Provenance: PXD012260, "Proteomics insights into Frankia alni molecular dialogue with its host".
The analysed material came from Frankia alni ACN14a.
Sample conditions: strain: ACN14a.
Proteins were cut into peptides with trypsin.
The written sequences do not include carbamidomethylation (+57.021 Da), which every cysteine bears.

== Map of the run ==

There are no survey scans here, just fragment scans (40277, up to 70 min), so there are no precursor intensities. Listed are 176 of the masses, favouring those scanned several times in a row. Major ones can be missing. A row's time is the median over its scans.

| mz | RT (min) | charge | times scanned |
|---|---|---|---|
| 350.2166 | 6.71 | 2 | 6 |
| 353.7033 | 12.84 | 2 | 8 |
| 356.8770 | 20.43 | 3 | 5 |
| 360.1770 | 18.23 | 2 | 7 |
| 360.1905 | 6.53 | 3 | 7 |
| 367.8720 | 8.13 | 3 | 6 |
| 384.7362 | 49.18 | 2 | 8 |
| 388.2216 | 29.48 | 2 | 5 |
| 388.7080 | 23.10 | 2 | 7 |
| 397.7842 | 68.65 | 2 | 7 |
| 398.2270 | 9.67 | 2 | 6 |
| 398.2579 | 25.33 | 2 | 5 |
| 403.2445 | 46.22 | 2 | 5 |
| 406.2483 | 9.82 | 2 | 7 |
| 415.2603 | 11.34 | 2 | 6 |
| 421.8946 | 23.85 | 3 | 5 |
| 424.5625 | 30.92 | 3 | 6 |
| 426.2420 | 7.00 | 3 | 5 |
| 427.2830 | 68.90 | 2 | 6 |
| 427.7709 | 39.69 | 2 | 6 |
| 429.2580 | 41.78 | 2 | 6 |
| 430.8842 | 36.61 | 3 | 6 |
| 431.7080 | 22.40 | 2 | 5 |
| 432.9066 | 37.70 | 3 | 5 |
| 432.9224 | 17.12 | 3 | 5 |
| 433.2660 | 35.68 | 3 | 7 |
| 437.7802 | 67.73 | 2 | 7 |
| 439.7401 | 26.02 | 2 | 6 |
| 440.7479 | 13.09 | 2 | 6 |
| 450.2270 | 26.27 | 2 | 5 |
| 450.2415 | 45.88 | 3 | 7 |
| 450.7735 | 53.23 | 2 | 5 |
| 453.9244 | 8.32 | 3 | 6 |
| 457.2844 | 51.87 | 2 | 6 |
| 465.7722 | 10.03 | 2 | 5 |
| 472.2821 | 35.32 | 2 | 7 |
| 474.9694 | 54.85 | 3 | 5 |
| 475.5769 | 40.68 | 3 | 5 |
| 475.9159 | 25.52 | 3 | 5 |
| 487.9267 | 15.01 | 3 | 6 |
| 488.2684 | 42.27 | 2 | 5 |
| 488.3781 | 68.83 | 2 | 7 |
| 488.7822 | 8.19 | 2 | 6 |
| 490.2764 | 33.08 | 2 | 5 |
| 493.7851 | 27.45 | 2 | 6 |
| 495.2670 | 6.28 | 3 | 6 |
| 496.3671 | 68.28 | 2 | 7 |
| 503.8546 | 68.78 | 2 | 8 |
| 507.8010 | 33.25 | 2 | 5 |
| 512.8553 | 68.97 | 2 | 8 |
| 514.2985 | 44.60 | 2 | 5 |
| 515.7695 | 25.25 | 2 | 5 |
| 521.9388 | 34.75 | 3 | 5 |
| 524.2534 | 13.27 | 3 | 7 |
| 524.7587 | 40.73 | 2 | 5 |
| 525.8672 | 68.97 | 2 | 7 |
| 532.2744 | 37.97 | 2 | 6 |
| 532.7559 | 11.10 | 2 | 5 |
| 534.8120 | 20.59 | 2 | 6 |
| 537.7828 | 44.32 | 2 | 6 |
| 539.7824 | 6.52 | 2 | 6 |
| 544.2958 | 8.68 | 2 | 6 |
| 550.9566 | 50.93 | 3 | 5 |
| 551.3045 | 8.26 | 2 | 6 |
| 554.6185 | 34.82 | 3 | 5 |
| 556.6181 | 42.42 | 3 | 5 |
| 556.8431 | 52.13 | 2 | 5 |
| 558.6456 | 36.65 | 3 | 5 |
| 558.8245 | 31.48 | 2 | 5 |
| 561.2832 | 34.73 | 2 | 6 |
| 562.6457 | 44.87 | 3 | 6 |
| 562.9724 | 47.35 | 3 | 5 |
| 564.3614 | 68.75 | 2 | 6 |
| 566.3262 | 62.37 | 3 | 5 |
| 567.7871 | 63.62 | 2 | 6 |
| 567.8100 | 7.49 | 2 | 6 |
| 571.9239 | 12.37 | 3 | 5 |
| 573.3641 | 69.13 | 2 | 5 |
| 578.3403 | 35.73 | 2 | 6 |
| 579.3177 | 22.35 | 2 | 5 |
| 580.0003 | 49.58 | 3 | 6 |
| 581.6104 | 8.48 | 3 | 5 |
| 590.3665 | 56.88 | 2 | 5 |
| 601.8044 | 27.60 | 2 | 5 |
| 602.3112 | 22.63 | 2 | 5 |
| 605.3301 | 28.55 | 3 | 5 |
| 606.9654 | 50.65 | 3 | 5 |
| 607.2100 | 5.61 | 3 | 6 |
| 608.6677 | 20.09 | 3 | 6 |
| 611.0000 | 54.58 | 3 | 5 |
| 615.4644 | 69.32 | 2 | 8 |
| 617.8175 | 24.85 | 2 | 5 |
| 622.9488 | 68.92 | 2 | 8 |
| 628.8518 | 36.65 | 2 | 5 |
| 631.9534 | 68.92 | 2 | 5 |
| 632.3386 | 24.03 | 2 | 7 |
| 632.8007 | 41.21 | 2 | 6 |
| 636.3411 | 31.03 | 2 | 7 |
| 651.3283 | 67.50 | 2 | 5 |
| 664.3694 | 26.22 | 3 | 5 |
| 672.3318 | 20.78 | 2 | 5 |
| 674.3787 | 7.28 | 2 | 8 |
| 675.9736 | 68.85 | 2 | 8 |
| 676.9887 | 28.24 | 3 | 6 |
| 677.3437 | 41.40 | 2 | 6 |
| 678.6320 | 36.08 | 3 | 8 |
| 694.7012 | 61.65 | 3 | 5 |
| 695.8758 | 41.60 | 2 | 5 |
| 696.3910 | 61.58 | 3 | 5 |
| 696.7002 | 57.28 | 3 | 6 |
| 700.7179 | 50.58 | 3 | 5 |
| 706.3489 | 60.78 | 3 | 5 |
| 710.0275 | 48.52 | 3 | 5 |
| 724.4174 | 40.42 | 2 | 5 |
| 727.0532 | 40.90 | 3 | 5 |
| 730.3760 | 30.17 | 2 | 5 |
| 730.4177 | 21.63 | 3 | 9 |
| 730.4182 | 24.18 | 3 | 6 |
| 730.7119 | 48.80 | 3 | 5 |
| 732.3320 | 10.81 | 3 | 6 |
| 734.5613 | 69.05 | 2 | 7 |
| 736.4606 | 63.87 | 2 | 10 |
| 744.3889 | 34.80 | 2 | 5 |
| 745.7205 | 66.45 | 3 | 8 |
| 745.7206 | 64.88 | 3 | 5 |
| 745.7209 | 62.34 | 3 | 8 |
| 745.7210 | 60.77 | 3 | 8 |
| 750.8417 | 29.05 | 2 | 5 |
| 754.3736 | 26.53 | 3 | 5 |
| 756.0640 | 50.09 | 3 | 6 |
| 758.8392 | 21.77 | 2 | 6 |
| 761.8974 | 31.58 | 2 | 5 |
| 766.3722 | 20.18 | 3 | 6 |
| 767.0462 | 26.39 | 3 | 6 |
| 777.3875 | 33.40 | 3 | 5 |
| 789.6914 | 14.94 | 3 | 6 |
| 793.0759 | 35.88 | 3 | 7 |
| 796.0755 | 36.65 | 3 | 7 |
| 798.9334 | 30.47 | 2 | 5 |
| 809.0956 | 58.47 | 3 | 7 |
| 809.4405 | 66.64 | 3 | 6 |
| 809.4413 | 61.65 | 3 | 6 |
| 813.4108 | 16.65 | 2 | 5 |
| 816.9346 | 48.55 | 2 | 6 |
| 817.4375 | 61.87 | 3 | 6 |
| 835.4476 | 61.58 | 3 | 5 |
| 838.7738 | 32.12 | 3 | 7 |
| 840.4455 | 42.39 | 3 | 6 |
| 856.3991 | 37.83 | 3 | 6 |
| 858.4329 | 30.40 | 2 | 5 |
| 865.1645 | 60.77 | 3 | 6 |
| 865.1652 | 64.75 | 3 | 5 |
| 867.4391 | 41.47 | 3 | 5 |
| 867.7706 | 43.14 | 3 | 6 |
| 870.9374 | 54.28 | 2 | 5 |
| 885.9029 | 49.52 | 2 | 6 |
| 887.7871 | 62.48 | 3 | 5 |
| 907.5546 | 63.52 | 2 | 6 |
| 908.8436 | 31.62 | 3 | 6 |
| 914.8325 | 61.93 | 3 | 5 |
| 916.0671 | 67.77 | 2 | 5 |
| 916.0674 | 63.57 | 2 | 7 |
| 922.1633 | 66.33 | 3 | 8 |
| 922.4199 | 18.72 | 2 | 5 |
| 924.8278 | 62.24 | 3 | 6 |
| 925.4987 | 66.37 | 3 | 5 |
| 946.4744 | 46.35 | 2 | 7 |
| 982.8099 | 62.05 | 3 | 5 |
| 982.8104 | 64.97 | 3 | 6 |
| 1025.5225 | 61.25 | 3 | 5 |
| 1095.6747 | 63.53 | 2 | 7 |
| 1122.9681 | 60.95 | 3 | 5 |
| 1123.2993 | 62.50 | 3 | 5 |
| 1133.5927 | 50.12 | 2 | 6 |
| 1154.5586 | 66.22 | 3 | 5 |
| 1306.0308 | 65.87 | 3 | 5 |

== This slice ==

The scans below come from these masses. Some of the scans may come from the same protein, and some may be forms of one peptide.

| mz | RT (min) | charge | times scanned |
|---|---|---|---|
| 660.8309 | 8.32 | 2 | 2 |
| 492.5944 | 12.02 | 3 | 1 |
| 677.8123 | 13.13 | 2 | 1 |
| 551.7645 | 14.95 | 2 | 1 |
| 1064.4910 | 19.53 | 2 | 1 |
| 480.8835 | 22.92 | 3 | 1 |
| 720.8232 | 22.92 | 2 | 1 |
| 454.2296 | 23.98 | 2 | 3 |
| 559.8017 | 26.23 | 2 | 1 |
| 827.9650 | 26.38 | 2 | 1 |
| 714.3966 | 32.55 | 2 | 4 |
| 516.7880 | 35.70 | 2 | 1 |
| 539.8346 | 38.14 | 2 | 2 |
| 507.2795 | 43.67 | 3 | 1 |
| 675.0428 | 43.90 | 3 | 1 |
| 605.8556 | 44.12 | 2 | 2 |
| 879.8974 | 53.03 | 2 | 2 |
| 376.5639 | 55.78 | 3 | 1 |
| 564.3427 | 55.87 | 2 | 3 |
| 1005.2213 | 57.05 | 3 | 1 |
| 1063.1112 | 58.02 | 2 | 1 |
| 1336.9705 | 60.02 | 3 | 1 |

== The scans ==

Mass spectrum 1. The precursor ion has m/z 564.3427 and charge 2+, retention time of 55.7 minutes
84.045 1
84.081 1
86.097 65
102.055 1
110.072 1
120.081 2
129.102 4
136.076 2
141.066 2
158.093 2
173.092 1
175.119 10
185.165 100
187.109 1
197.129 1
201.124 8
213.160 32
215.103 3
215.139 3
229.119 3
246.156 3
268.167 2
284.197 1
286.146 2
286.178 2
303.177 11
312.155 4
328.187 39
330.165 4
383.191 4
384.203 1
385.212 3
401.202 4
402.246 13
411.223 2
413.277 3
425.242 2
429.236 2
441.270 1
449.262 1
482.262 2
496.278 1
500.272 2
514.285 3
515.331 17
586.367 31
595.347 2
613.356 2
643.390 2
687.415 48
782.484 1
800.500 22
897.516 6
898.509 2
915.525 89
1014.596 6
Shortlist:
1) LVDLTALVGAR (confidence 99%)
Source protein: Glyceraldehyde-3-phosphate dehydrogenase A (gapA, Q0RH05)
Matched peaks: a2 at 185.165, y9 at 915.525, imm L/I at 86.097, y7 at 687.415, b3 at 328.187, b2 at 213.160, y6 at 586.367, y8 at 800.500, y5 at 515.331, y4 at 402.246, y3 at 303.177, y1 at 175.119, internal DL-CO at 201.124, y10 at 1014.596, y9-H2O at 897.516, internal DLT at 330.165, internal DLT-H2O at 312.155, internal DLTA at 401.202, internal DL at 229.119, a4 at 413.277, internal LT at 215.139, y2 at 246.156, internal VD at 215.103, b6 at 613.356, b6-H2O at 595.347, internal LTA at 286.178, internal LTA-H2O at 268.167, y1-NH3 at 158.093, internal VDLT at 429.236, internal TA at 173.092, y9-H2O²⁺ at 449.262, internal LT-H2O at 197.129, y8-H2O at 782.484, b4 at 441.270, internal ALV at 284.197, internal VD-CO at 187.109

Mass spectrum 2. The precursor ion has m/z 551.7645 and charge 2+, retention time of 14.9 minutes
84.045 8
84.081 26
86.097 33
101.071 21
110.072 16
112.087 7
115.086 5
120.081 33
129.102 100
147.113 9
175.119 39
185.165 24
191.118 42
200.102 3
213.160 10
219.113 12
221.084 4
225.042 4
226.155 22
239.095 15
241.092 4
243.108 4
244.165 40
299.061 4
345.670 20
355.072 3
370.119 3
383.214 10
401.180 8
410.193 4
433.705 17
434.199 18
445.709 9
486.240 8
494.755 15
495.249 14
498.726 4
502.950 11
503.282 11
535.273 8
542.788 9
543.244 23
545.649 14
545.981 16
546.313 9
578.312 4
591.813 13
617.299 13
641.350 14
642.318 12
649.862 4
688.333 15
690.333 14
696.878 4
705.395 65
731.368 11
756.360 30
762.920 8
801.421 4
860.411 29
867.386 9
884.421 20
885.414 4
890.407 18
Shortlist:
1) AFQNVCAHR (confidence 99%)
Source protein: Ring hydroxylating dioxygenase alpha-subunit (FRAAL5337, Q0REY2)
Matched peaks: a2 at 191.118, y1 at 175.119, imm F at 120.081, y6 at 756.360, y4 at 543.244, imm Q at 101.071, y7 at 884.421, y7-NH3²⁺ at 434.199, imm H at 110.072, y5 at 642.318, b2 at 219.113, y3 at 383.214, y7-NH3 at 867.386, imm Q-NH3 at 84.045, imm R-NH3 at 112.087

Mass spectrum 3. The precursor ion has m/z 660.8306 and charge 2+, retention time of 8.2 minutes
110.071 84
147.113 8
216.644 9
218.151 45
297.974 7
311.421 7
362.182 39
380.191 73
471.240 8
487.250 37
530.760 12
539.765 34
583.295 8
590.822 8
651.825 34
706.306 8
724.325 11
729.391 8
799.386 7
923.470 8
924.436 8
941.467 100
Shortlist:
1) ELHPDKNPGDAK (confidence 99%)
Source protein: Chaperone protein DnaJ (dnaJ, Q0RBC2)
Matched peaks: y9 at 941.467, imm H at 110.071, b3 at 380.191, y2 at 218.151, b3-H2O at 362.182, y5 at 487.250, parent-H2O²⁺ at 651.825, y10²⁺ at 539.765, y10-H2O²⁺ at 530.760, y9²⁺ at 471.240, y9-NH3 at 924.436, y7 at 729.391, y1 at 147.113, y9-H2O at 923.470

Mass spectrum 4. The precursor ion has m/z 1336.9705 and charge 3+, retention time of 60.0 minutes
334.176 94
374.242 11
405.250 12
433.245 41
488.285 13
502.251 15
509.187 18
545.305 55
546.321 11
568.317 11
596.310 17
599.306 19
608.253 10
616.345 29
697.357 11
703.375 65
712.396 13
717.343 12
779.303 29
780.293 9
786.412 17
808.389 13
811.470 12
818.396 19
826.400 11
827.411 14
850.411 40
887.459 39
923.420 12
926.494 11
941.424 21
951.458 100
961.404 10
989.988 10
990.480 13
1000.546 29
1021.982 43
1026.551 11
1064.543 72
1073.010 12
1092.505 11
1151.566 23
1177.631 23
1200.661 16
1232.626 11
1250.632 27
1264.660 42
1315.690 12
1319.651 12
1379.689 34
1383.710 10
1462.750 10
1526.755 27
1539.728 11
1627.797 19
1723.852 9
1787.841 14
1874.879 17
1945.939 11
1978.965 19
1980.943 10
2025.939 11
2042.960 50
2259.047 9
Shortlist:
1) GYLVYTEDPIVSSDIVNTPASCTFDSLLTM(ox)SAGNQVK (confidence 99%)
Source protein: Glyceraldehyde-3-phosphate dehydrogenase A (gapA, Q0RH05)
Matched peaks: y9 at 951.458, b3 at 334.176, y10 at 1064.543, y7 at 703.375, y5 at 545.305, y19 at 2042.960, y19²⁺ at 1021.982, y12 at 1264.660, b4 at 433.245, y8 at 850.411, y9-CH4SO at 887.459, y13 at 1379.689, y6 at 616.345, y10-CH4SO at 1000.546, b11 at 1250.632, y14 at 1526.755, y11 at 1177.631, b10 at 1151.566, b8 at 941.424, internal PIVSSD at 599.306, y19-CH4SO at 1978.965, y15 at 1627.797, internal YTED at 509.187, y17 at 1874.879, b5 at 596.310, y8-CH4SO at 786.412, y12-CH4SO at 1200.661, y16 at 1787.841, y4 at 488.285, b7-H2O at 808.389, y13-CH4SO at 1315.690, b8-H2O at 923.420, b12-H2O at 1319.651, a4 at 405.250, y3 at 374.242, b6 at 697.357, b7 at 826.400, b14 at 1539.728, b11-H2O at 1232.626, a5 at 568.317, y19-NH3 at 2025.939, y14-CH4SO at 1462.750, y19-CH4SO²⁺ at 989.988

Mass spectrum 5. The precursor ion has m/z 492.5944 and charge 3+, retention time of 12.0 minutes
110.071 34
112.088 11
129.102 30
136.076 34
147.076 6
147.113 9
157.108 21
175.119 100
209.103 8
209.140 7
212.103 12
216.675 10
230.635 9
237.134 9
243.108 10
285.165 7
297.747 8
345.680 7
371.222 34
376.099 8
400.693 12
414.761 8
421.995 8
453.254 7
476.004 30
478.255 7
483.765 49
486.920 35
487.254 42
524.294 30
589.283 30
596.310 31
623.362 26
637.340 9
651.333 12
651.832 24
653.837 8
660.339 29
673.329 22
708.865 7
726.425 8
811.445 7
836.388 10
Shortlist:
1) RQPAAVYTERER (confidence 99%)
Source protein: Ring hydroxylating dioxygenase alpha-subunit (FRAAL5337, Q0REY2)
Matched peaks: y1 at 175.119, parent-NH3³⁺+i at 487.254, parent-NH3³⁺ at 486.920, imm Y at 136.076, y10²⁺ at 596.310, b5 at 524.294, y11²⁺ at 660.339, b6 at 623.362, y5-NH3 at 673.329, y1-H2O at 157.108, b11²⁺ at 651.333, imm R-NH3 at 112.088, y6-NH3 at 836.388, y3²⁺ at 230.635, b4 at 453.254, y5²⁺ at 345.680, b2 at 285.165

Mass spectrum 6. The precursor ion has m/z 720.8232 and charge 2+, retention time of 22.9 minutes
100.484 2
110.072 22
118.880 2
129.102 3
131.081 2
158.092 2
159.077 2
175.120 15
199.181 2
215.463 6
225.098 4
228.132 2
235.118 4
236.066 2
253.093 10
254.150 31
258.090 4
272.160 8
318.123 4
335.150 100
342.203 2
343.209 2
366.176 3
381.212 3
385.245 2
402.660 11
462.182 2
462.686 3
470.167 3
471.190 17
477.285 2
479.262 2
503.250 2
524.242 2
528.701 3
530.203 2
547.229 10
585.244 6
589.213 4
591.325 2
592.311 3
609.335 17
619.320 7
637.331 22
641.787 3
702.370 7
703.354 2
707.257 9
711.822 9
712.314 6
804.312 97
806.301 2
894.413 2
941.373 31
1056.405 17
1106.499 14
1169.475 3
Shortlist:
1) GTLIDHPCPDCR (confidence 99%)
Source protein: Chaperone protein DnaJ (dnaJ, Q0RBC2)
Matched peaks: y2 at 335.150, y6 at 804.312, y7 at 941.373, b3-H2O at 254.150, imm H at 110.072, b6 at 637.331, a6 at 609.335, y8 at 1056.405, y7²⁺ at 471.190, y1 at 175.120, b10 at 1106.499, y6²⁺ at 402.660, internal DH at 253.093, y4 at 547.229, y5 at 707.257, parent-H2O²⁺ at 711.822, b3 at 272.160, b6-H2O at 619.320, y9²⁺ at 585.244, parent-NH3²⁺ at 712.314, internal PC at 258.090, y2-NH3 at 318.123, internal HP at 235.118, internal DH-CO at 225.098, internal IDH at 366.176, y8²⁺ at 528.701, y9 at 1169.475, y10²⁺ at 641.787, internal PCPD at 470.167, b2 at 159.077, y1-NH3 at 158.092, y4-NH3 at 530.203, b8 at 894.413, y7-H2O²⁺ at 462.182, internal LID at 342.203, b4 at 385.245, internal LIDH at 479.262, a2 at 131.081

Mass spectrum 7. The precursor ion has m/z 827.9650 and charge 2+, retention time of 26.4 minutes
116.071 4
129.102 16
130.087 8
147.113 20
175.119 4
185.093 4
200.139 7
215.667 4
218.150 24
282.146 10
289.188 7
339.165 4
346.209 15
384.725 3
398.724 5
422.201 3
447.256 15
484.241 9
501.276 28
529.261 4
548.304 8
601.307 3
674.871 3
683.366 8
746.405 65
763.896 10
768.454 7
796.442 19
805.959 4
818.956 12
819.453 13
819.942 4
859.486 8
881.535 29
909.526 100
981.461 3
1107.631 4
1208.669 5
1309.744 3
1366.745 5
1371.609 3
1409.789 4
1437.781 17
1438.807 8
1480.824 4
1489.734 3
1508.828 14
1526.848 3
Shortlist:
1) ARAAAQNIIPTTTGAAK (confidence 99%)
Source protein: Glyceraldehyde-3-phosphate dehydrogenase A (gapA, Q0RH05)
Matched peaks: b9 at 909.526, y8 at 746.405, a9 at 881.535, y2 at 218.150, y1 at 147.113, b8 at 796.442, b15 at 1437.781, y1-H2O at 129.102, y4 at 346.209, y5 at 447.256, b16 at 1508.828, parent-NH3²⁺ at 819.453, parent-H2O²⁺ at 818.956, y1-NH3 at 130.087, y9 at 859.486, b7 at 683.366, y6 at 548.304, y2-H2O at 200.139, y3 at 289.188, b12 at 1208.669, b14 at 1366.745, b8²⁺ at 398.724, b11 at 1107.631, y15-H2O at 1409.789, a16 at 1480.824, internal PTTTGA at 529.261, b14-H2O²⁺ at 674.871

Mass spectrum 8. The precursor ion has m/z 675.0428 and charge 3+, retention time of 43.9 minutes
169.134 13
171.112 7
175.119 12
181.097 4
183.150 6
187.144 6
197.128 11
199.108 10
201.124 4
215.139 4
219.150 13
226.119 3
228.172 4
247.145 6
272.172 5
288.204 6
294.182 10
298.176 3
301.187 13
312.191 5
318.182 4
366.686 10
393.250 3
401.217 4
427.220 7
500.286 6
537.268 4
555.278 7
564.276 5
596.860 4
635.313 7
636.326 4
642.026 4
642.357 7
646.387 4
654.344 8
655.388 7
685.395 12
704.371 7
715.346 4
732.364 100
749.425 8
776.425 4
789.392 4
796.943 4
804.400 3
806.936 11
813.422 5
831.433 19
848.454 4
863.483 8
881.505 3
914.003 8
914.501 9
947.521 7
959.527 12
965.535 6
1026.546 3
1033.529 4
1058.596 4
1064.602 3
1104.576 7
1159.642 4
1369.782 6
Shortlist:
1) VPTLDGAPLTVKVPAGTSSGR (confidence 99%)
Source protein: Chaperone protein DnaJ (dnaJ, Q0RBC2)
Matched peaks: y8 at 732.364, y9 at 831.433, a2 at 169.134, y10 at 959.527, y14²⁺ at 685.395, y1 at 175.119, y17²⁺ at 806.936, b2 at 197.128, internal PTL-H2O at 294.182, internal PT at 199.108, y8²⁺ at 366.686, y19²⁺+i at 914.501, y16²⁺ at 749.425, y18²⁺ at 863.483, b7 at 654.344, y19²⁺ at 914.003, y7 at 635.313, internal PT-CO at 171.112, internal PTLD at 427.220, b10-H2O at 947.521, y20³⁺+i at 642.357, internal PTLDGA at 555.278, internal TL-CO at 187.144, b10 at 965.535, y14 at 1369.782, y6 at 564.276, internal PTL at 312.191, y9-H2O at 813.422, y11 at 1058.596, internal VK at 228.172, y20³⁺ at 642.026, internal TL at 215.139, y12 at 1159.642, b13²⁺ at 646.387, internal TV at 201.124, internal PT-H2O at 181.097, b11 at 1064.602, internal GAP at 226.119, b3 at 298.176, b4-H2O at 393.250

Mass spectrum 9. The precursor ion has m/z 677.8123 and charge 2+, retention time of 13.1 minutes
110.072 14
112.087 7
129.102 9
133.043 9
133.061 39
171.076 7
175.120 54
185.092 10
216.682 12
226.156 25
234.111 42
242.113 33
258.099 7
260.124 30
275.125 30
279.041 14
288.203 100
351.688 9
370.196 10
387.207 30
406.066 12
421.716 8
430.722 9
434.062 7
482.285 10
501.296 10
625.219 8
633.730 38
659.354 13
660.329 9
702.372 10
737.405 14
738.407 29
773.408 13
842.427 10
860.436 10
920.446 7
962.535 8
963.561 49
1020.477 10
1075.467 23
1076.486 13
Shortlist:
1) HHILSNASCTTN (confidence 99%)
Source protein: Glyceraldehyde-3-phosphate dehydrogenase A (gapA, Q0RH05)
Matched peaks: y2 at 234.111, y1 at 133.061, b2 at 275.125, b7²⁺ at 387.207, imm H at 110.072, b7 at 773.408, b8 at 860.436, b8-H2O at 842.427, b6 at 702.372, b3-H2O at 370.196, b9 at 1020.477, b4 at 501.296, b6²⁺ at 351.688, imm C(cam) at 133.043, b8²⁺ at 430.722, b8-H2O²⁺ at 421.716

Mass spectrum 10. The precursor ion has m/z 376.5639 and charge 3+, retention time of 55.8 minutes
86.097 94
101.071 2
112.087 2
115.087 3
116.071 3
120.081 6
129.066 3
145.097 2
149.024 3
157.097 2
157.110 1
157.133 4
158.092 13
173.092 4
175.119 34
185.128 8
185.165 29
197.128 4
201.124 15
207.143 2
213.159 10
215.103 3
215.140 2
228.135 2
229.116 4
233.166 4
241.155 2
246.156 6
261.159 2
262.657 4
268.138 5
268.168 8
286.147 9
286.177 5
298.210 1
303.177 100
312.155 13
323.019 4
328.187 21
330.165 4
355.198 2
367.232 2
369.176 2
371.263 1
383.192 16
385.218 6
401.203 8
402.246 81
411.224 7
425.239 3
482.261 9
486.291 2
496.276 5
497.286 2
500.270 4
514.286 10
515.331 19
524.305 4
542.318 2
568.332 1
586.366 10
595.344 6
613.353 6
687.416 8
Same neutral mass as scan 1, in a different charge state and at about the same time. The peaks in common include scan 1's b6, y1, y2, y3, y4, y5, y6 and y7.
Shortlist:
1) LVDLTALVGAR (confidence 99%)
Source protein: Glyceraldehyde-3-phosphate dehydrogenase A (gapA, Q0RH05)
Matched peaks: y3 at 303.177, imm L/I at 86.097, y4 at 402.246, y1 at 175.119, a2 at 185.165, b3 at 328.187, y5 at 515.331, internal DL-CO at 201.124, internal DLT-H2O at 312.155, y1-NH3 at 158.092, y6 at 586.366, b2 at 213.159, internal DLTA at 401.203, internal LTA-H2O at 268.168, y7 at 687.416, internal AL at 185.128, b6-H2O at 595.344, y2 at 246.156, b6 at 613.353, y4-NH3 at 385.218, internal LTA at 286.177, internal LT-H2O at 197.128, internal AL-CO at 157.133, internal TA at 173.092, internal DLT at 330.165, b5-H2O at 524.305, internal DL at 229.116, internal GA at 129.066, internal VD at 215.103, internal VG at 157.097, internal LT at 215.140, imm R-NH3 at 112.087, b5 at 542.318, internal VGA at 228.135, internal TA-CO at 145.097, internal GA-CO at 101.071, y1-H2O at 157.110

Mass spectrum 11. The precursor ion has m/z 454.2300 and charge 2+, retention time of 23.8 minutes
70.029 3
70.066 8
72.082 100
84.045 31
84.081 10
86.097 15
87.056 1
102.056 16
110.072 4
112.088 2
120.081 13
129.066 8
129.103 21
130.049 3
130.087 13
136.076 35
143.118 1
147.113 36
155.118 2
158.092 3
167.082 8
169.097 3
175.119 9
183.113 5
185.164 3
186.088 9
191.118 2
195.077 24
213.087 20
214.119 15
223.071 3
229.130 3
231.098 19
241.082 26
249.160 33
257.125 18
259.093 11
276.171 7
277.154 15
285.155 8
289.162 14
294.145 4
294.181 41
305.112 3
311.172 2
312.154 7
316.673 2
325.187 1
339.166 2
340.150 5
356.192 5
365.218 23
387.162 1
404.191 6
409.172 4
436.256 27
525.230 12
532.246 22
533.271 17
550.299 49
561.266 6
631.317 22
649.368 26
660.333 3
Shortlist:
1) EEVNAAFK (confidence 99%)
Source protein: Glyceraldehyde-3-phosphate dehydrogenase A (gapA, Q0RH05)
Matched peaks: imm V at 72.082, y5 at 550.299, y2 at 294.181, y1 at 147.113, imm E-H2O at 84.045, y4 at 436.256, y6 at 649.368, b2-H2O at 241.082, y3 at 365.218, y1-H2O at 129.103, a2 at 231.098, internal NAA at 257.125, y5-NH3 at 533.271, a1 at 102.056, y2-NH3 at 277.154, internal VN at 214.119, y1-NH3 at 130.087, imm F at 120.081, b5-H2O at 525.230, b2 at 259.093, imm K-NH3 at 84.081, internal NA at 186.088, internal VNA at 285.155, y2-H2O at 276.171, internal NAAF at 404.191, internal VNAA at 356.192, b3-H2O at 340.150, internal NA-CO at 158.092, y6-NH3²⁺ at 316.673, imm N at 87.056, y6²⁺ at 325.187

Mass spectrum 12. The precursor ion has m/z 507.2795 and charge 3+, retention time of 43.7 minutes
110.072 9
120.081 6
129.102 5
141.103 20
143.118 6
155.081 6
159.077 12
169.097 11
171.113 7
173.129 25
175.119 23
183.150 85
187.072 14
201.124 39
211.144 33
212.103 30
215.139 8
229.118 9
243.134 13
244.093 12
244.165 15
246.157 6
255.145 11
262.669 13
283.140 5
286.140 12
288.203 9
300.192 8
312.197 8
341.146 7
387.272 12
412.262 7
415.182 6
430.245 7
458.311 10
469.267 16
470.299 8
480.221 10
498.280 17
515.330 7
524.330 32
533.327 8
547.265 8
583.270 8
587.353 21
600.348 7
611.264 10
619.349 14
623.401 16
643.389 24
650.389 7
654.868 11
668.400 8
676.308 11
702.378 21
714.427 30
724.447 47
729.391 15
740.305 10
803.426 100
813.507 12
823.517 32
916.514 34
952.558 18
Shortlist:
1) GGPAGDLEVTVHVLR (confidence 99%)
Source protein: Chaperone protein DnaJ (dnaJ, Q0RBC2)
Matched peaks: y6 at 724.447, y4 at 524.330, y7 at 823.517, b3 at 212.103, y1 at 175.119, y8 at 952.558, y5 at 623.401, y13³⁺ at 469.267, y11²⁺ at 619.349, y4²⁺ at 262.669, internal AGD at 244.093, y3 at 387.272, internal GDL at 286.140, a4 at 255.145, y12²⁺ at 654.868, y2 at 288.203, imm H at 110.072, internal PAGDLE at 583.270, y9²⁺ at 533.327, y7²⁺ at 412.262, internal PAGD at 341.146, internal GDLE at 415.182, b4 at 283.140
Looks chimeric with: SLVAGAGGLLR, charge 2, m/z 507.31; its peaks: b2 at 201.124, b3 at 300.192, y4 at 458.311, y5 at 515.330, y7 at 643.389, y8 at 714.427

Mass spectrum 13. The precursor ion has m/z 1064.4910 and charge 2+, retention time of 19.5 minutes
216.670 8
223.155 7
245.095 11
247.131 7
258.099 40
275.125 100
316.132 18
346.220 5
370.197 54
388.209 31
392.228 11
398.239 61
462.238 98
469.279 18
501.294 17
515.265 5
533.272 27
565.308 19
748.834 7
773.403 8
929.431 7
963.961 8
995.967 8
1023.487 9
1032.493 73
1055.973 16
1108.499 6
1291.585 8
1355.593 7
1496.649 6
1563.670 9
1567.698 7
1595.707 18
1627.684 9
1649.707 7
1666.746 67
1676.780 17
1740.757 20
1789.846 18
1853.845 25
Against scan 9, this peptide measures about 773.36 Da heavier. The peaks in common include scan 9's b2, b4 and b7.
Shortlist:
1) HHILSNASCTTNCVAPM(ox)AK (confidence 99%)
Source protein: Glyceraldehyde-3-phosphate dehydrogenase A (gapA, Q0RH05)
Matched peaks: b2 at 275.125, y4 at 462.238, parent-CH4SO²⁺ at 1032.493, b15 at 1666.746, y4-CH4SO at 398.239, b3-H2O at 370.197, b3 at 388.209, y5 at 533.272, y17 at 1853.845, y16 at 1740.757, b14 at 1595.707, y5-CH4SO at 469.279, y17-CH4SO at 1789.846, internal APM(ox) at 316.132, y16-CH4SO at 1676.780, b4 at 501.294, parent-NH3²⁺ at 1055.973, internal PM(ox) at 245.095, y15 at 1627.684, y18²⁺ at 995.967, y18-CH4SO²⁺ at 963.961, b7 at 773.403, y12-CH4SO at 1291.585, y12 at 1355.593, b15-NH3 at 1649.707, a2 at 247.131, b13²⁺ at 748.834, b13 at 1496.649, y10 at 1108.499

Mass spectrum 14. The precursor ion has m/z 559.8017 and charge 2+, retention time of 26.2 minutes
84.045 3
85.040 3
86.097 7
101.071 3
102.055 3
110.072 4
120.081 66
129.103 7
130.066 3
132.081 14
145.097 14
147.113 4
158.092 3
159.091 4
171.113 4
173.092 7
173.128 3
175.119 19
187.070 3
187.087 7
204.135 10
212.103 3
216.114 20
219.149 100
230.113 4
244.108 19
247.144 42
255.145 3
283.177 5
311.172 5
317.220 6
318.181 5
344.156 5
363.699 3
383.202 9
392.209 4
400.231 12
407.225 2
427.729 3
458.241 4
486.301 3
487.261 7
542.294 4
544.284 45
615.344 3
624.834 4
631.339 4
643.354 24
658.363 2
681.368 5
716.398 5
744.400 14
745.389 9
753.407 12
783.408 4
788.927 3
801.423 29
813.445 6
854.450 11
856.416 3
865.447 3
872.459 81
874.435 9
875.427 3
Shortlist:
1) FVAGTVGSPGAR (confidence 99%)
Source protein: DUF3090 domain-containing protein (FRAAL2855, Q0RLV5)
Matched peaks: a2 at 219.149, y10 at 872.459, imm F at 120.081, y6 at 544.284, b2 at 247.144, y9 at 801.423, y7 at 643.354, y1 at 175.119, y8 at 744.400, y4 at 400.231, y10-H2O at 854.450, y4-NH3 at 383.202, y5 at 487.261, b3 at 318.181, b5-H2O at 458.241, internal AGT at 230.113, internal VA at 171.113, y9-H2O²⁺ at 392.209, y9-H2O at 783.408, y1-NH3 at 158.092, internal AGT-H2O at 212.103, y10-H2O²⁺ at 427.729, y8-H2O²⁺ at 363.699
Looks chimeric with: TATRPPGPSPTETLPR, charge 3, m/z 559.97; its peaks: b2 at 173.092, y4 at 486.301, y5 at 615.344, b7 at 681.368, y6 at 716.398, y7 at 813.445

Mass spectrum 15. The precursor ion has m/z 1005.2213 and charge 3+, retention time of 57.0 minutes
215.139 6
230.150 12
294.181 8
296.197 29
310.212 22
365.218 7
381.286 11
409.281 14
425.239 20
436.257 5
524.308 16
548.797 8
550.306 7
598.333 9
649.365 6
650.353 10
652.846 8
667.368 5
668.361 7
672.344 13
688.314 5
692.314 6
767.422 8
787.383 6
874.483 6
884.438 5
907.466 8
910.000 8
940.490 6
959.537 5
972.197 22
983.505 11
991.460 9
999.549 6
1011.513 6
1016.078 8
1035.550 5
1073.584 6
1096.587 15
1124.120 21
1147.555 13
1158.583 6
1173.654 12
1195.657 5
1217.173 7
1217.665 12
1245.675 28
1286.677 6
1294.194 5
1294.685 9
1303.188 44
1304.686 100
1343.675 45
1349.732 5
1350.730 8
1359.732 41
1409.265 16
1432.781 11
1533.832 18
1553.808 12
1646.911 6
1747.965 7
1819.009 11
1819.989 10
Relative to scan 11, this peptide measures about 2106.20 Da heavier. Shared peaks include that scan's y2, y3, y4 and y6.
Shortlist:
1) VPVLDGSVTDLVATLTKPATKEEVNAAFK (confidence 99%)
Source protein: Glyceraldehyde-3-phosphate dehydrogenase A (gapA, Q0RH05)
Matched peaks: y12 at 1304.686, y25²⁺ at 1303.188, y26²⁺ at 1359.732, b3 at 296.197, y24²⁺ at 1245.675, internal PVL at 310.212, y28³⁺ at 972.197, y21²⁺ at 1124.120, internal PVLD at 425.239, y14 at 1533.832, b5 at 524.308, y27²⁺ at 1409.265, b11 at 1096.587, b4 at 409.281, y23²⁺+i at 1217.665, y22²⁺ at 1173.654, internal TK at 230.150, y17 at 1819.009, b10 at 983.505, a4 at 381.286, y13 at 1432.781, b7-H2O at 650.353, y25-NH3²⁺ at 1294.685, y2 at 294.181, y19²⁺ at 1016.078, y26-H2O²⁺ at 1350.730, y17²⁺ at 910.000, y12²⁺ at 652.846, y16 at 1747.965, y3 at 365.218, b7 at 668.361, y23²⁺ at 1217.173, parent-NH3³⁺ at 999.549, y15 at 1646.911, internal TL at 215.139, y12-H2O at 1286.677, y6 at 649.365, y20²⁺ at 1073.584, y16²⁺ at 874.483, y18²⁺ at 959.537, b12 at 1195.657, b14-H2O at 1349.732, y4 at 436.257, y9 at 1035.550, y25-H2O²⁺ at 1294.194
Looks chimeric with: EIVDPLPVGVALDAACGTGR, charge 2, m/z 1005.52; its peaks: b6 at 667.368, y7 at 692.314, y10 at 991.460, y12 at 1147.555, y14 at 1343.675, y16 at 1553.808

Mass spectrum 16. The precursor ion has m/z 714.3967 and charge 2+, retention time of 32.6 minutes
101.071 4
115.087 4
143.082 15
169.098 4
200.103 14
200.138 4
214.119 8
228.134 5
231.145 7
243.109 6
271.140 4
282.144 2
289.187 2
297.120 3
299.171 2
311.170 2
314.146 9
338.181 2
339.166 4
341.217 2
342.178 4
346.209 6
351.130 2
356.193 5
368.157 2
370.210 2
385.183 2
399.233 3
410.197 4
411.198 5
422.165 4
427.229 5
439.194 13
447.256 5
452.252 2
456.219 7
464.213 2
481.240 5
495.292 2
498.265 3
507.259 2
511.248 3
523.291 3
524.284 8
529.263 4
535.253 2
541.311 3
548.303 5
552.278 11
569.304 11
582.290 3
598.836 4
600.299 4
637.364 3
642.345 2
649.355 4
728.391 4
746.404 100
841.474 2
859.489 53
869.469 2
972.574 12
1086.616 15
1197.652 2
Compared with scan 7, this peptide measures about 227.14 Da lighter. The peaks in common include that scan's y3, y4, y5, y6, y8 and y9. Moved by the same mass: scan 7's b7 to 456.219 (b5 here), b8 to 569.304 (b6 here).
Shortlist:
1) AAAQNIIPTTTGAAK (confidence 99%)
Source protein: Glyceraldehyde-3-phosphate dehydrogenase A (gapA, Q0RH05)
Matched peaks: y8 at 746.404, y9 at 859.489, b2 at 143.082, y11 at 1086.616, internal AQ at 200.103, b5-NH3 at 439.194, y10 at 972.574, b6 at 569.304, b6-NH3 at 552.278, internal AQN at 314.146, b3 at 214.119, b5 at 456.219, internal QN at 243.109, y4 at 346.209, y5 at 447.256, y6 at 548.303, internal NI at 228.134, internal QNI at 356.193, internal AQNI at 427.229, b4 at 342.178, imm Q at 101.071, y8-H2O at 728.391, internal PTTTGA at 529.263, y12-H2O²⁺ at 598.836, a2 at 115.087, internal AAQ at 271.140, y2-H2O at 200.138, y7 at 649.355, a6 at 541.311, y12-NH3 at 1197.652, internal AAQN at 385.183, y9-H2O at 841.474, internal NII at 341.217, y3 at 289.187

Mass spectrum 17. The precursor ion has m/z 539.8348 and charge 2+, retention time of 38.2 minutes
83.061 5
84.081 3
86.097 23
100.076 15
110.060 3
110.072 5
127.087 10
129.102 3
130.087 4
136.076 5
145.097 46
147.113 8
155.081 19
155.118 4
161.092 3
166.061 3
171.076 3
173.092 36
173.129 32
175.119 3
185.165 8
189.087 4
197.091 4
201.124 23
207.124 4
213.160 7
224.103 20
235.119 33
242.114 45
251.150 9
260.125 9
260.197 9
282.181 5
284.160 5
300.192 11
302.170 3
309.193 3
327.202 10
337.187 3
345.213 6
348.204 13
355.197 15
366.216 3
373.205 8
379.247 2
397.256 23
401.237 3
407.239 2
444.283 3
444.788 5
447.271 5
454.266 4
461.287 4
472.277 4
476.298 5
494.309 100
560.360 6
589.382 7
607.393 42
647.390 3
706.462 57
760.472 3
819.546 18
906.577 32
Shortlist:
1) ATSLVLPHLK (confidence 99%)
Source protein: Glyceraldehyde-3-phosphate dehydrogenase A (gapA, Q0RH05)
Matched peaks: y4 at 494.309, y6 at 706.462, a2 at 145.097, b3-H2O at 242.114, y5 at 607.393, b2 at 173.092, internal PH at 235.119, y8 at 906.577, internal SL-CO at 173.129, imm L/I at 86.097, y3 at 397.256, internal SL at 201.124, b2-H2O at 155.081, y7 at 819.546, b4-H2O at 355.197, internal LPH at 348.204, internal SLV at 300.192, internal HL at 251.150, b3 at 260.125, y2 at 260.197, y1 at 147.113, internal LV-CO at 185.165, b4 at 373.205, internal LV at 213.160, a4 at 345.213, internal SLV-H2O at 282.181, imm H at 110.072, y4-H2O at 476.298, internal TSL-H2O at 284.160, y8-H2O²⁺ at 444.788, internal VLPH at 447.271, b5 at 472.277, internal LPHL at 461.287, y1-NH3 at 130.087, internal PH-CO at 207.124, internal TS at 189.087, b5-H2O at 454.266, internal TS-H2O at 171.076, internal TS-CO at 161.092, y1-H2O at 129.102, a5 at 444.283, b8-H2O²⁺ at 401.237, imm K-NH3 at 84.081, internal TSL at 302.170, y3-H2O at 379.247

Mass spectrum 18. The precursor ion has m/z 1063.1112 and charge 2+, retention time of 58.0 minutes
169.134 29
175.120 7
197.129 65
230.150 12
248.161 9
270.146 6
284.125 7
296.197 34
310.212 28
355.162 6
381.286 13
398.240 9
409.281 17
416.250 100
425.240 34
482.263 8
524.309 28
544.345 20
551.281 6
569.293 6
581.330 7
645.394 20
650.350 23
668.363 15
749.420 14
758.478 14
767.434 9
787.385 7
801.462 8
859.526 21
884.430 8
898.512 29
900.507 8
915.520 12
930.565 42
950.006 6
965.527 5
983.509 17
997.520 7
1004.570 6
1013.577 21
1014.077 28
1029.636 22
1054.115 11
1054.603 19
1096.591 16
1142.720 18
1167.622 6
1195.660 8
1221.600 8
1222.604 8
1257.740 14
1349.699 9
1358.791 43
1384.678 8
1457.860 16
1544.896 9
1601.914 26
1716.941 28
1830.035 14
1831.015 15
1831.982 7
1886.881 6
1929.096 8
Compared with scan 15, this peptide measures about 888.43 Da lighter. The peaks in common include scan 15's b3, b4, b5, b7, b10, b11 and b12. Moved by the same mass: scan 15's y12 to 416.250 (y4 here), y13 to 544.345 (y5 here), y14 to 645.394 (y6 here), y15 to 758.478 (y7 here), y16 to 859.526 (y8 here).
Shortlist:
1) VPVLDGSVTDLVATLTKPATK (confidence 99%)
Source protein: Glyceraldehyde-3-phosphate dehydrogenase A (gapA, Q0RH05)
Matched peaks: y4 at 416.250, b2 at 197.129, y13 at 1358.791, y9 at 930.565, b3 at 296.197, internal PVLD at 425.240, a2 at 169.134, y20²⁺+i at 1014.077, internal PVL at 310.212, b5 at 524.309, y17 at 1716.941, y16 at 1601.914, b7-H2O at 650.350, y10 at 1029.636, y8 at 859.526, y20²⁺ at 1013.577, y5 at 544.345, y6 at 645.394, parent-NH3²⁺ at 1054.603, y11 at 1142.720, b4 at 409.281, b10 at 983.509, y14 at 1457.860, b11 at 1096.591, b7 at 668.363, y18 at 1830.035, y7 at 758.478, b8-H2O at 749.420, y12 at 1257.740, a4 at 381.286, y2-H2O at 230.150, y18²⁺ at 915.520, parent-H2O²⁺ at 1054.115, b8 at 767.434, y15 at 1544.896, y4-H2O at 398.240, y2 at 248.161, internal PVLDG at 482.263, y19 at 1929.096, b12 at 1195.660, y16²⁺ at 801.462, b6 at 581.330, y20-H2O²⁺ at 1004.570, internal PVLDGS at 569.293, internal PAT at 270.146

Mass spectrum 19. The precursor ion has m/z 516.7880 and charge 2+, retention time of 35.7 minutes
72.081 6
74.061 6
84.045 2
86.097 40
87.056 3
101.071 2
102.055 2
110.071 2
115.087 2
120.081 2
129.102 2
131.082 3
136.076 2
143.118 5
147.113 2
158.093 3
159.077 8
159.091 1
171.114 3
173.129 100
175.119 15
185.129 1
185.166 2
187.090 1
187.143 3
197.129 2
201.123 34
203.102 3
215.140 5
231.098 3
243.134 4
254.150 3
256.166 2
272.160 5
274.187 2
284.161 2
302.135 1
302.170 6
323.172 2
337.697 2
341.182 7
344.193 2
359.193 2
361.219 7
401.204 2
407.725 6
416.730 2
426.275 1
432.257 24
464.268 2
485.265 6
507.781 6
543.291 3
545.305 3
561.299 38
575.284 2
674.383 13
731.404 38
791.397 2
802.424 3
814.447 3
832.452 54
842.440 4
Shortlist:
1) SLTGLEASVR (confidence 99%)
Source protein: Chaperone protein DnaJ (dnaJ, Q0RBC2)
Matched peaks: a2 at 173.129, y8 at 832.452, imm L/I at 86.097, y5 at 561.299, y7 at 731.404, b2 at 201.123, y4 at 432.257, y1 at 175.119, y6 at 674.383, internal TG at 159.077, y3 at 361.219, b4-H2O at 341.182, imm V at 72.081, imm T at 74.061, b3 at 302.170, parent-H2O²⁺ at 507.781, y8-H2O²⁺ at 407.725, internal GL-CO at 143.118, internal LTG at 272.160, internal LT at 215.140, internal LE at 243.134, internal GL at 171.114, internal LT-CO at 187.143, internal TG-CO at 131.082, y8-H2O at 814.447, y5-H2O at 543.291, y1-NH3 at 158.093, internal LTG-H2O at 254.150, imm E-H2O at 84.045, y9-H2O²⁺ at 464.268, b4 at 359.193, y2 at 274.187, imm E at 102.055, y8²⁺ at 416.730, internal TGLE at 401.204, y6²⁺ at 337.697, b3-H2O at 284.161, internal LT-H2O at 197.129, y3-NH3 at 344.193

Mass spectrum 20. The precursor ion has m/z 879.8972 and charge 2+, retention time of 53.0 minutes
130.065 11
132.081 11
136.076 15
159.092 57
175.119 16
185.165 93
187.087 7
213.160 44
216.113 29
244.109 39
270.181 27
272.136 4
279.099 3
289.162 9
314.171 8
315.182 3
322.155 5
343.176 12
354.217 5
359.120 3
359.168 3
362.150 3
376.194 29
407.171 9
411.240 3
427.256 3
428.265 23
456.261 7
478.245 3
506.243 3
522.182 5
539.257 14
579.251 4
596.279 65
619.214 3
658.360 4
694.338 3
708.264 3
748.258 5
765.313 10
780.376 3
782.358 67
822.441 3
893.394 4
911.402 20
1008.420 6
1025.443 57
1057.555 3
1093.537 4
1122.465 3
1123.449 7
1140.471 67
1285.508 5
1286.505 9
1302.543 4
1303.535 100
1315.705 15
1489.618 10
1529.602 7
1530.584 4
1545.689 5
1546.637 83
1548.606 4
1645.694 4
Shortlist:
1) IVGWYDNEWGYSNR (confidence 99%)
Source protein: Glyceraldehyde-3-phosphate dehydrogenase A (gapA, Q0RH05)
Matched peaks: y10 at 1303.535, a2 at 185.165, y12 at 1546.637, y9 at 1140.471, y6 at 782.358, y5 at 596.279, y8 at 1025.443, imm W at 159.092, b2 at 213.160, internal GW at 244.109, y3 at 376.194, internal GW-CO at 216.113, b3 at 270.181, a4 at 428.265, y7 at 911.402, y1 at 175.119, imm Y at 136.076, y4 at 539.257, internal VGW at 343.176, y11 at 1489.618, y12-NH3²⁺ at 765.313, internal GWY at 407.171, y2 at 289.162, y10-NH3 at 1286.505, b4 at 456.261, y9-NH3 at 1123.449, y12-NH3 at 1529.602, y8-NH3 at 1008.420, internal YDNE at 522.182, y7-H2O at 893.394, y5-NH3 at 579.251, y2-NH3 at 272.136, y13 at 1645.694, internal VGWY at 506.243, y3-NH3 at 359.168, y9-H2O at 1122.465, internal DNE at 359.120, internal YD at 279.099

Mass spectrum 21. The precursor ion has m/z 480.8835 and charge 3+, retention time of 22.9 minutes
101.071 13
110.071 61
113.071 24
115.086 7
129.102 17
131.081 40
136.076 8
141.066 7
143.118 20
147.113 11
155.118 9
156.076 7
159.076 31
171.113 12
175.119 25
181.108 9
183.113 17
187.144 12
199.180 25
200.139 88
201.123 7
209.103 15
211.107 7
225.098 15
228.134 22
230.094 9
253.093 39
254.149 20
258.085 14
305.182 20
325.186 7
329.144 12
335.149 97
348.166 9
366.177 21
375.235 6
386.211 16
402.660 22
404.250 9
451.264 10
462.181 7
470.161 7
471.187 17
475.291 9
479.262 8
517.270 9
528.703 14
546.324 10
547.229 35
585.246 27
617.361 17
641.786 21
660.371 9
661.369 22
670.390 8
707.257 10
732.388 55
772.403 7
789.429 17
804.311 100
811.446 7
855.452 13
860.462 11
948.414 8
Same neutral mass as scan 6, in a different charge state and at about the same time. Shared peaks include scan 6's y4, y5, y6, y6²⁺, y7²⁺, y8²⁺, y9²⁺ and y10²⁺.
Shortlist:
1) GTLIDHPCPDCR (confidence 99%)
Source protein: Chaperone protein DnaJ (dnaJ, Q0RBC2)
Matched peaks: y6 at 804.311, y2 at 335.149, imm H at 110.071, a2 at 131.081, internal DH at 253.093, y4 at 547.229, b2 at 159.076, y9²⁺ at 585.246, y1 at 175.119, y6²⁺ at 402.660, internal IDH at 366.177, y10²⁺ at 641.786, b3-H2O at 254.149, y7²⁺ at 471.187, internal DH-CO at 225.098, y8²⁺ at 528.703, y5 at 707.257, internal LIDH at 479.262, b2-H2O at 141.066, y7-H2O²⁺ at 462.181

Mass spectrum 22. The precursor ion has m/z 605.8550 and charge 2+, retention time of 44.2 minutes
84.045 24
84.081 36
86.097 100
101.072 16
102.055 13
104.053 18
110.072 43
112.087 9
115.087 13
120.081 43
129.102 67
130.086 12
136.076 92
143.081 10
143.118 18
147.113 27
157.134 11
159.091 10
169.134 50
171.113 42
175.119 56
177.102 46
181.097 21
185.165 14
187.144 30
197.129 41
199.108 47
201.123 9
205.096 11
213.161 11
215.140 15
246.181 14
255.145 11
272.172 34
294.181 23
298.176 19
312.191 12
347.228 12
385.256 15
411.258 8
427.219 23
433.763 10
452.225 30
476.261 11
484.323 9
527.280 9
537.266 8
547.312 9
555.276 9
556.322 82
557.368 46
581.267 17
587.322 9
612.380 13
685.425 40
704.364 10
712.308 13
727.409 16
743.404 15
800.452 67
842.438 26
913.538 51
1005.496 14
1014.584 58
Relative to scan 8, the neutral mass is about 812.41 Da lighter. Shared peaks include that scan's b2 and b3. Shifted by that mass: that scan's y10 to 147.113 (y1 here), y11 to 246.181 (y2 here), y12 to 347.228 (y3 here), y14 to 557.368 (y5 here).
Shortlist:
1) VPTLDGAPLTVK (confidence 99%)
Source protein: Chaperone protein DnaJ (dnaJ, Q0RBC2)
Matched peaks: imm L/I at 86.097, y11²⁺ at 556.322, y8 at 800.452, y1-H2O at 129.102, y10 at 1014.584, y9 at 913.538, a2 at 169.134, y5 at 557.368, b2 at 197.129, y7 at 685.425, imm K-NH3 at 84.081, y1 at 147.113, internal PTL-H2O at 294.181, internal PTLD at 427.219, b3 at 298.176, y2 at 246.181, y1-NH3 at 130.086, internal PTL at 312.191, y3 at 347.228, y11-H2O²⁺ at 547.312, internal PTLDGA at 555.276, b4 at 411.258

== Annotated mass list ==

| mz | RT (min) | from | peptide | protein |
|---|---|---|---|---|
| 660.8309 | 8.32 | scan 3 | ELHPDKNPGDAK | dnaJ |
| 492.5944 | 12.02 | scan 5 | RQPAAVYTERER | Ring hydroxylating dioxygenase alpha-subunit (Q0REY2) |
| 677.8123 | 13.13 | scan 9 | HHILSNASCTTN | gapA |
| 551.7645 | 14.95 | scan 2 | AFQNVCAHR | Ring hydroxylating dioxygenase alpha-subunit (Q0REY2) |
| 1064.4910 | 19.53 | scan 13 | HHILSNASCTTNCVAPM(ox)AK | gapA |
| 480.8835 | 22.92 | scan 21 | GTLIDHPCPDCR | dnaJ |
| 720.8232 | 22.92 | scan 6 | GTLIDHPCPDCR | dnaJ |
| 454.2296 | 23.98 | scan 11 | EEVNAAFK | gapA |
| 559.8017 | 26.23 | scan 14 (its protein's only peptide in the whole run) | FVAGTVGSPGAR | DUF3090 domain-containing protein (Q0RLV5) (rests on one peptide) |
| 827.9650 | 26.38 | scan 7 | ARAAAQNIIPTTTGAAK | gapA |
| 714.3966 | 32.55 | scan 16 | AAAQNIIPTTTGAAK | gapA |
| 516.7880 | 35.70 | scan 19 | SLTGLEASVR | dnaJ |
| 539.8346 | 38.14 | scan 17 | ATSLVLPHLK | gapA |
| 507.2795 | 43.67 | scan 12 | GGPAGDLEVTVHVLR | dnaJ |
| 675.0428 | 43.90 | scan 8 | VPTLDGAPLTVKVPAGTSSGR | dnaJ |
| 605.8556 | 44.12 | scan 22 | VPTLDGAPLTVK | dnaJ |
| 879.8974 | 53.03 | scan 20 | IVGWYDNEWGYSNR | gapA |
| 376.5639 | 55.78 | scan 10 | LVDLTALVGAR | gapA |
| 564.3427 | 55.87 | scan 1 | LVDLTALVGAR | gapA |
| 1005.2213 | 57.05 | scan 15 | VPVLDGSVTDLVATLTKPATKEEVNAAFK | gapA |
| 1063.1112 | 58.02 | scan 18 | VPVLDGSVTDLVATLTKPATK | gapA |
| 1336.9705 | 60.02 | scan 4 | GYLVYTEDPIVSSDIVNTPASCTFDSLLTM(ox)SAGNQVK | gapA |

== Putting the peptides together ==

- Scans 1, 4, 7, 9, 10, 11, 13, 15, 16, 17, 18 and 20: 11 peptides of Glyceraldehyde-3-phosphate dehydrogenase A (gapA, Q0RH05). These scans cover residues 146-164, 200-226, 236-264 and 273-334 of its 335 residues.
- Scans 2 and 5: 2 peptides of Ring hydroxylating dioxygenase alpha-subunit (FRAAL5337, Q0REY2). These scans cover residues 39-50 and 99-107 of its 399 residues.
- Scans 3, 6, 8, 12, 19, 21 and 22: 6 peptides of Chaperone protein DnaJ (dnaJ, Q0RBC2). These scans cover residues 36-47, 163-172, 225-236, 271-285 and 315-335 of its 399 residues.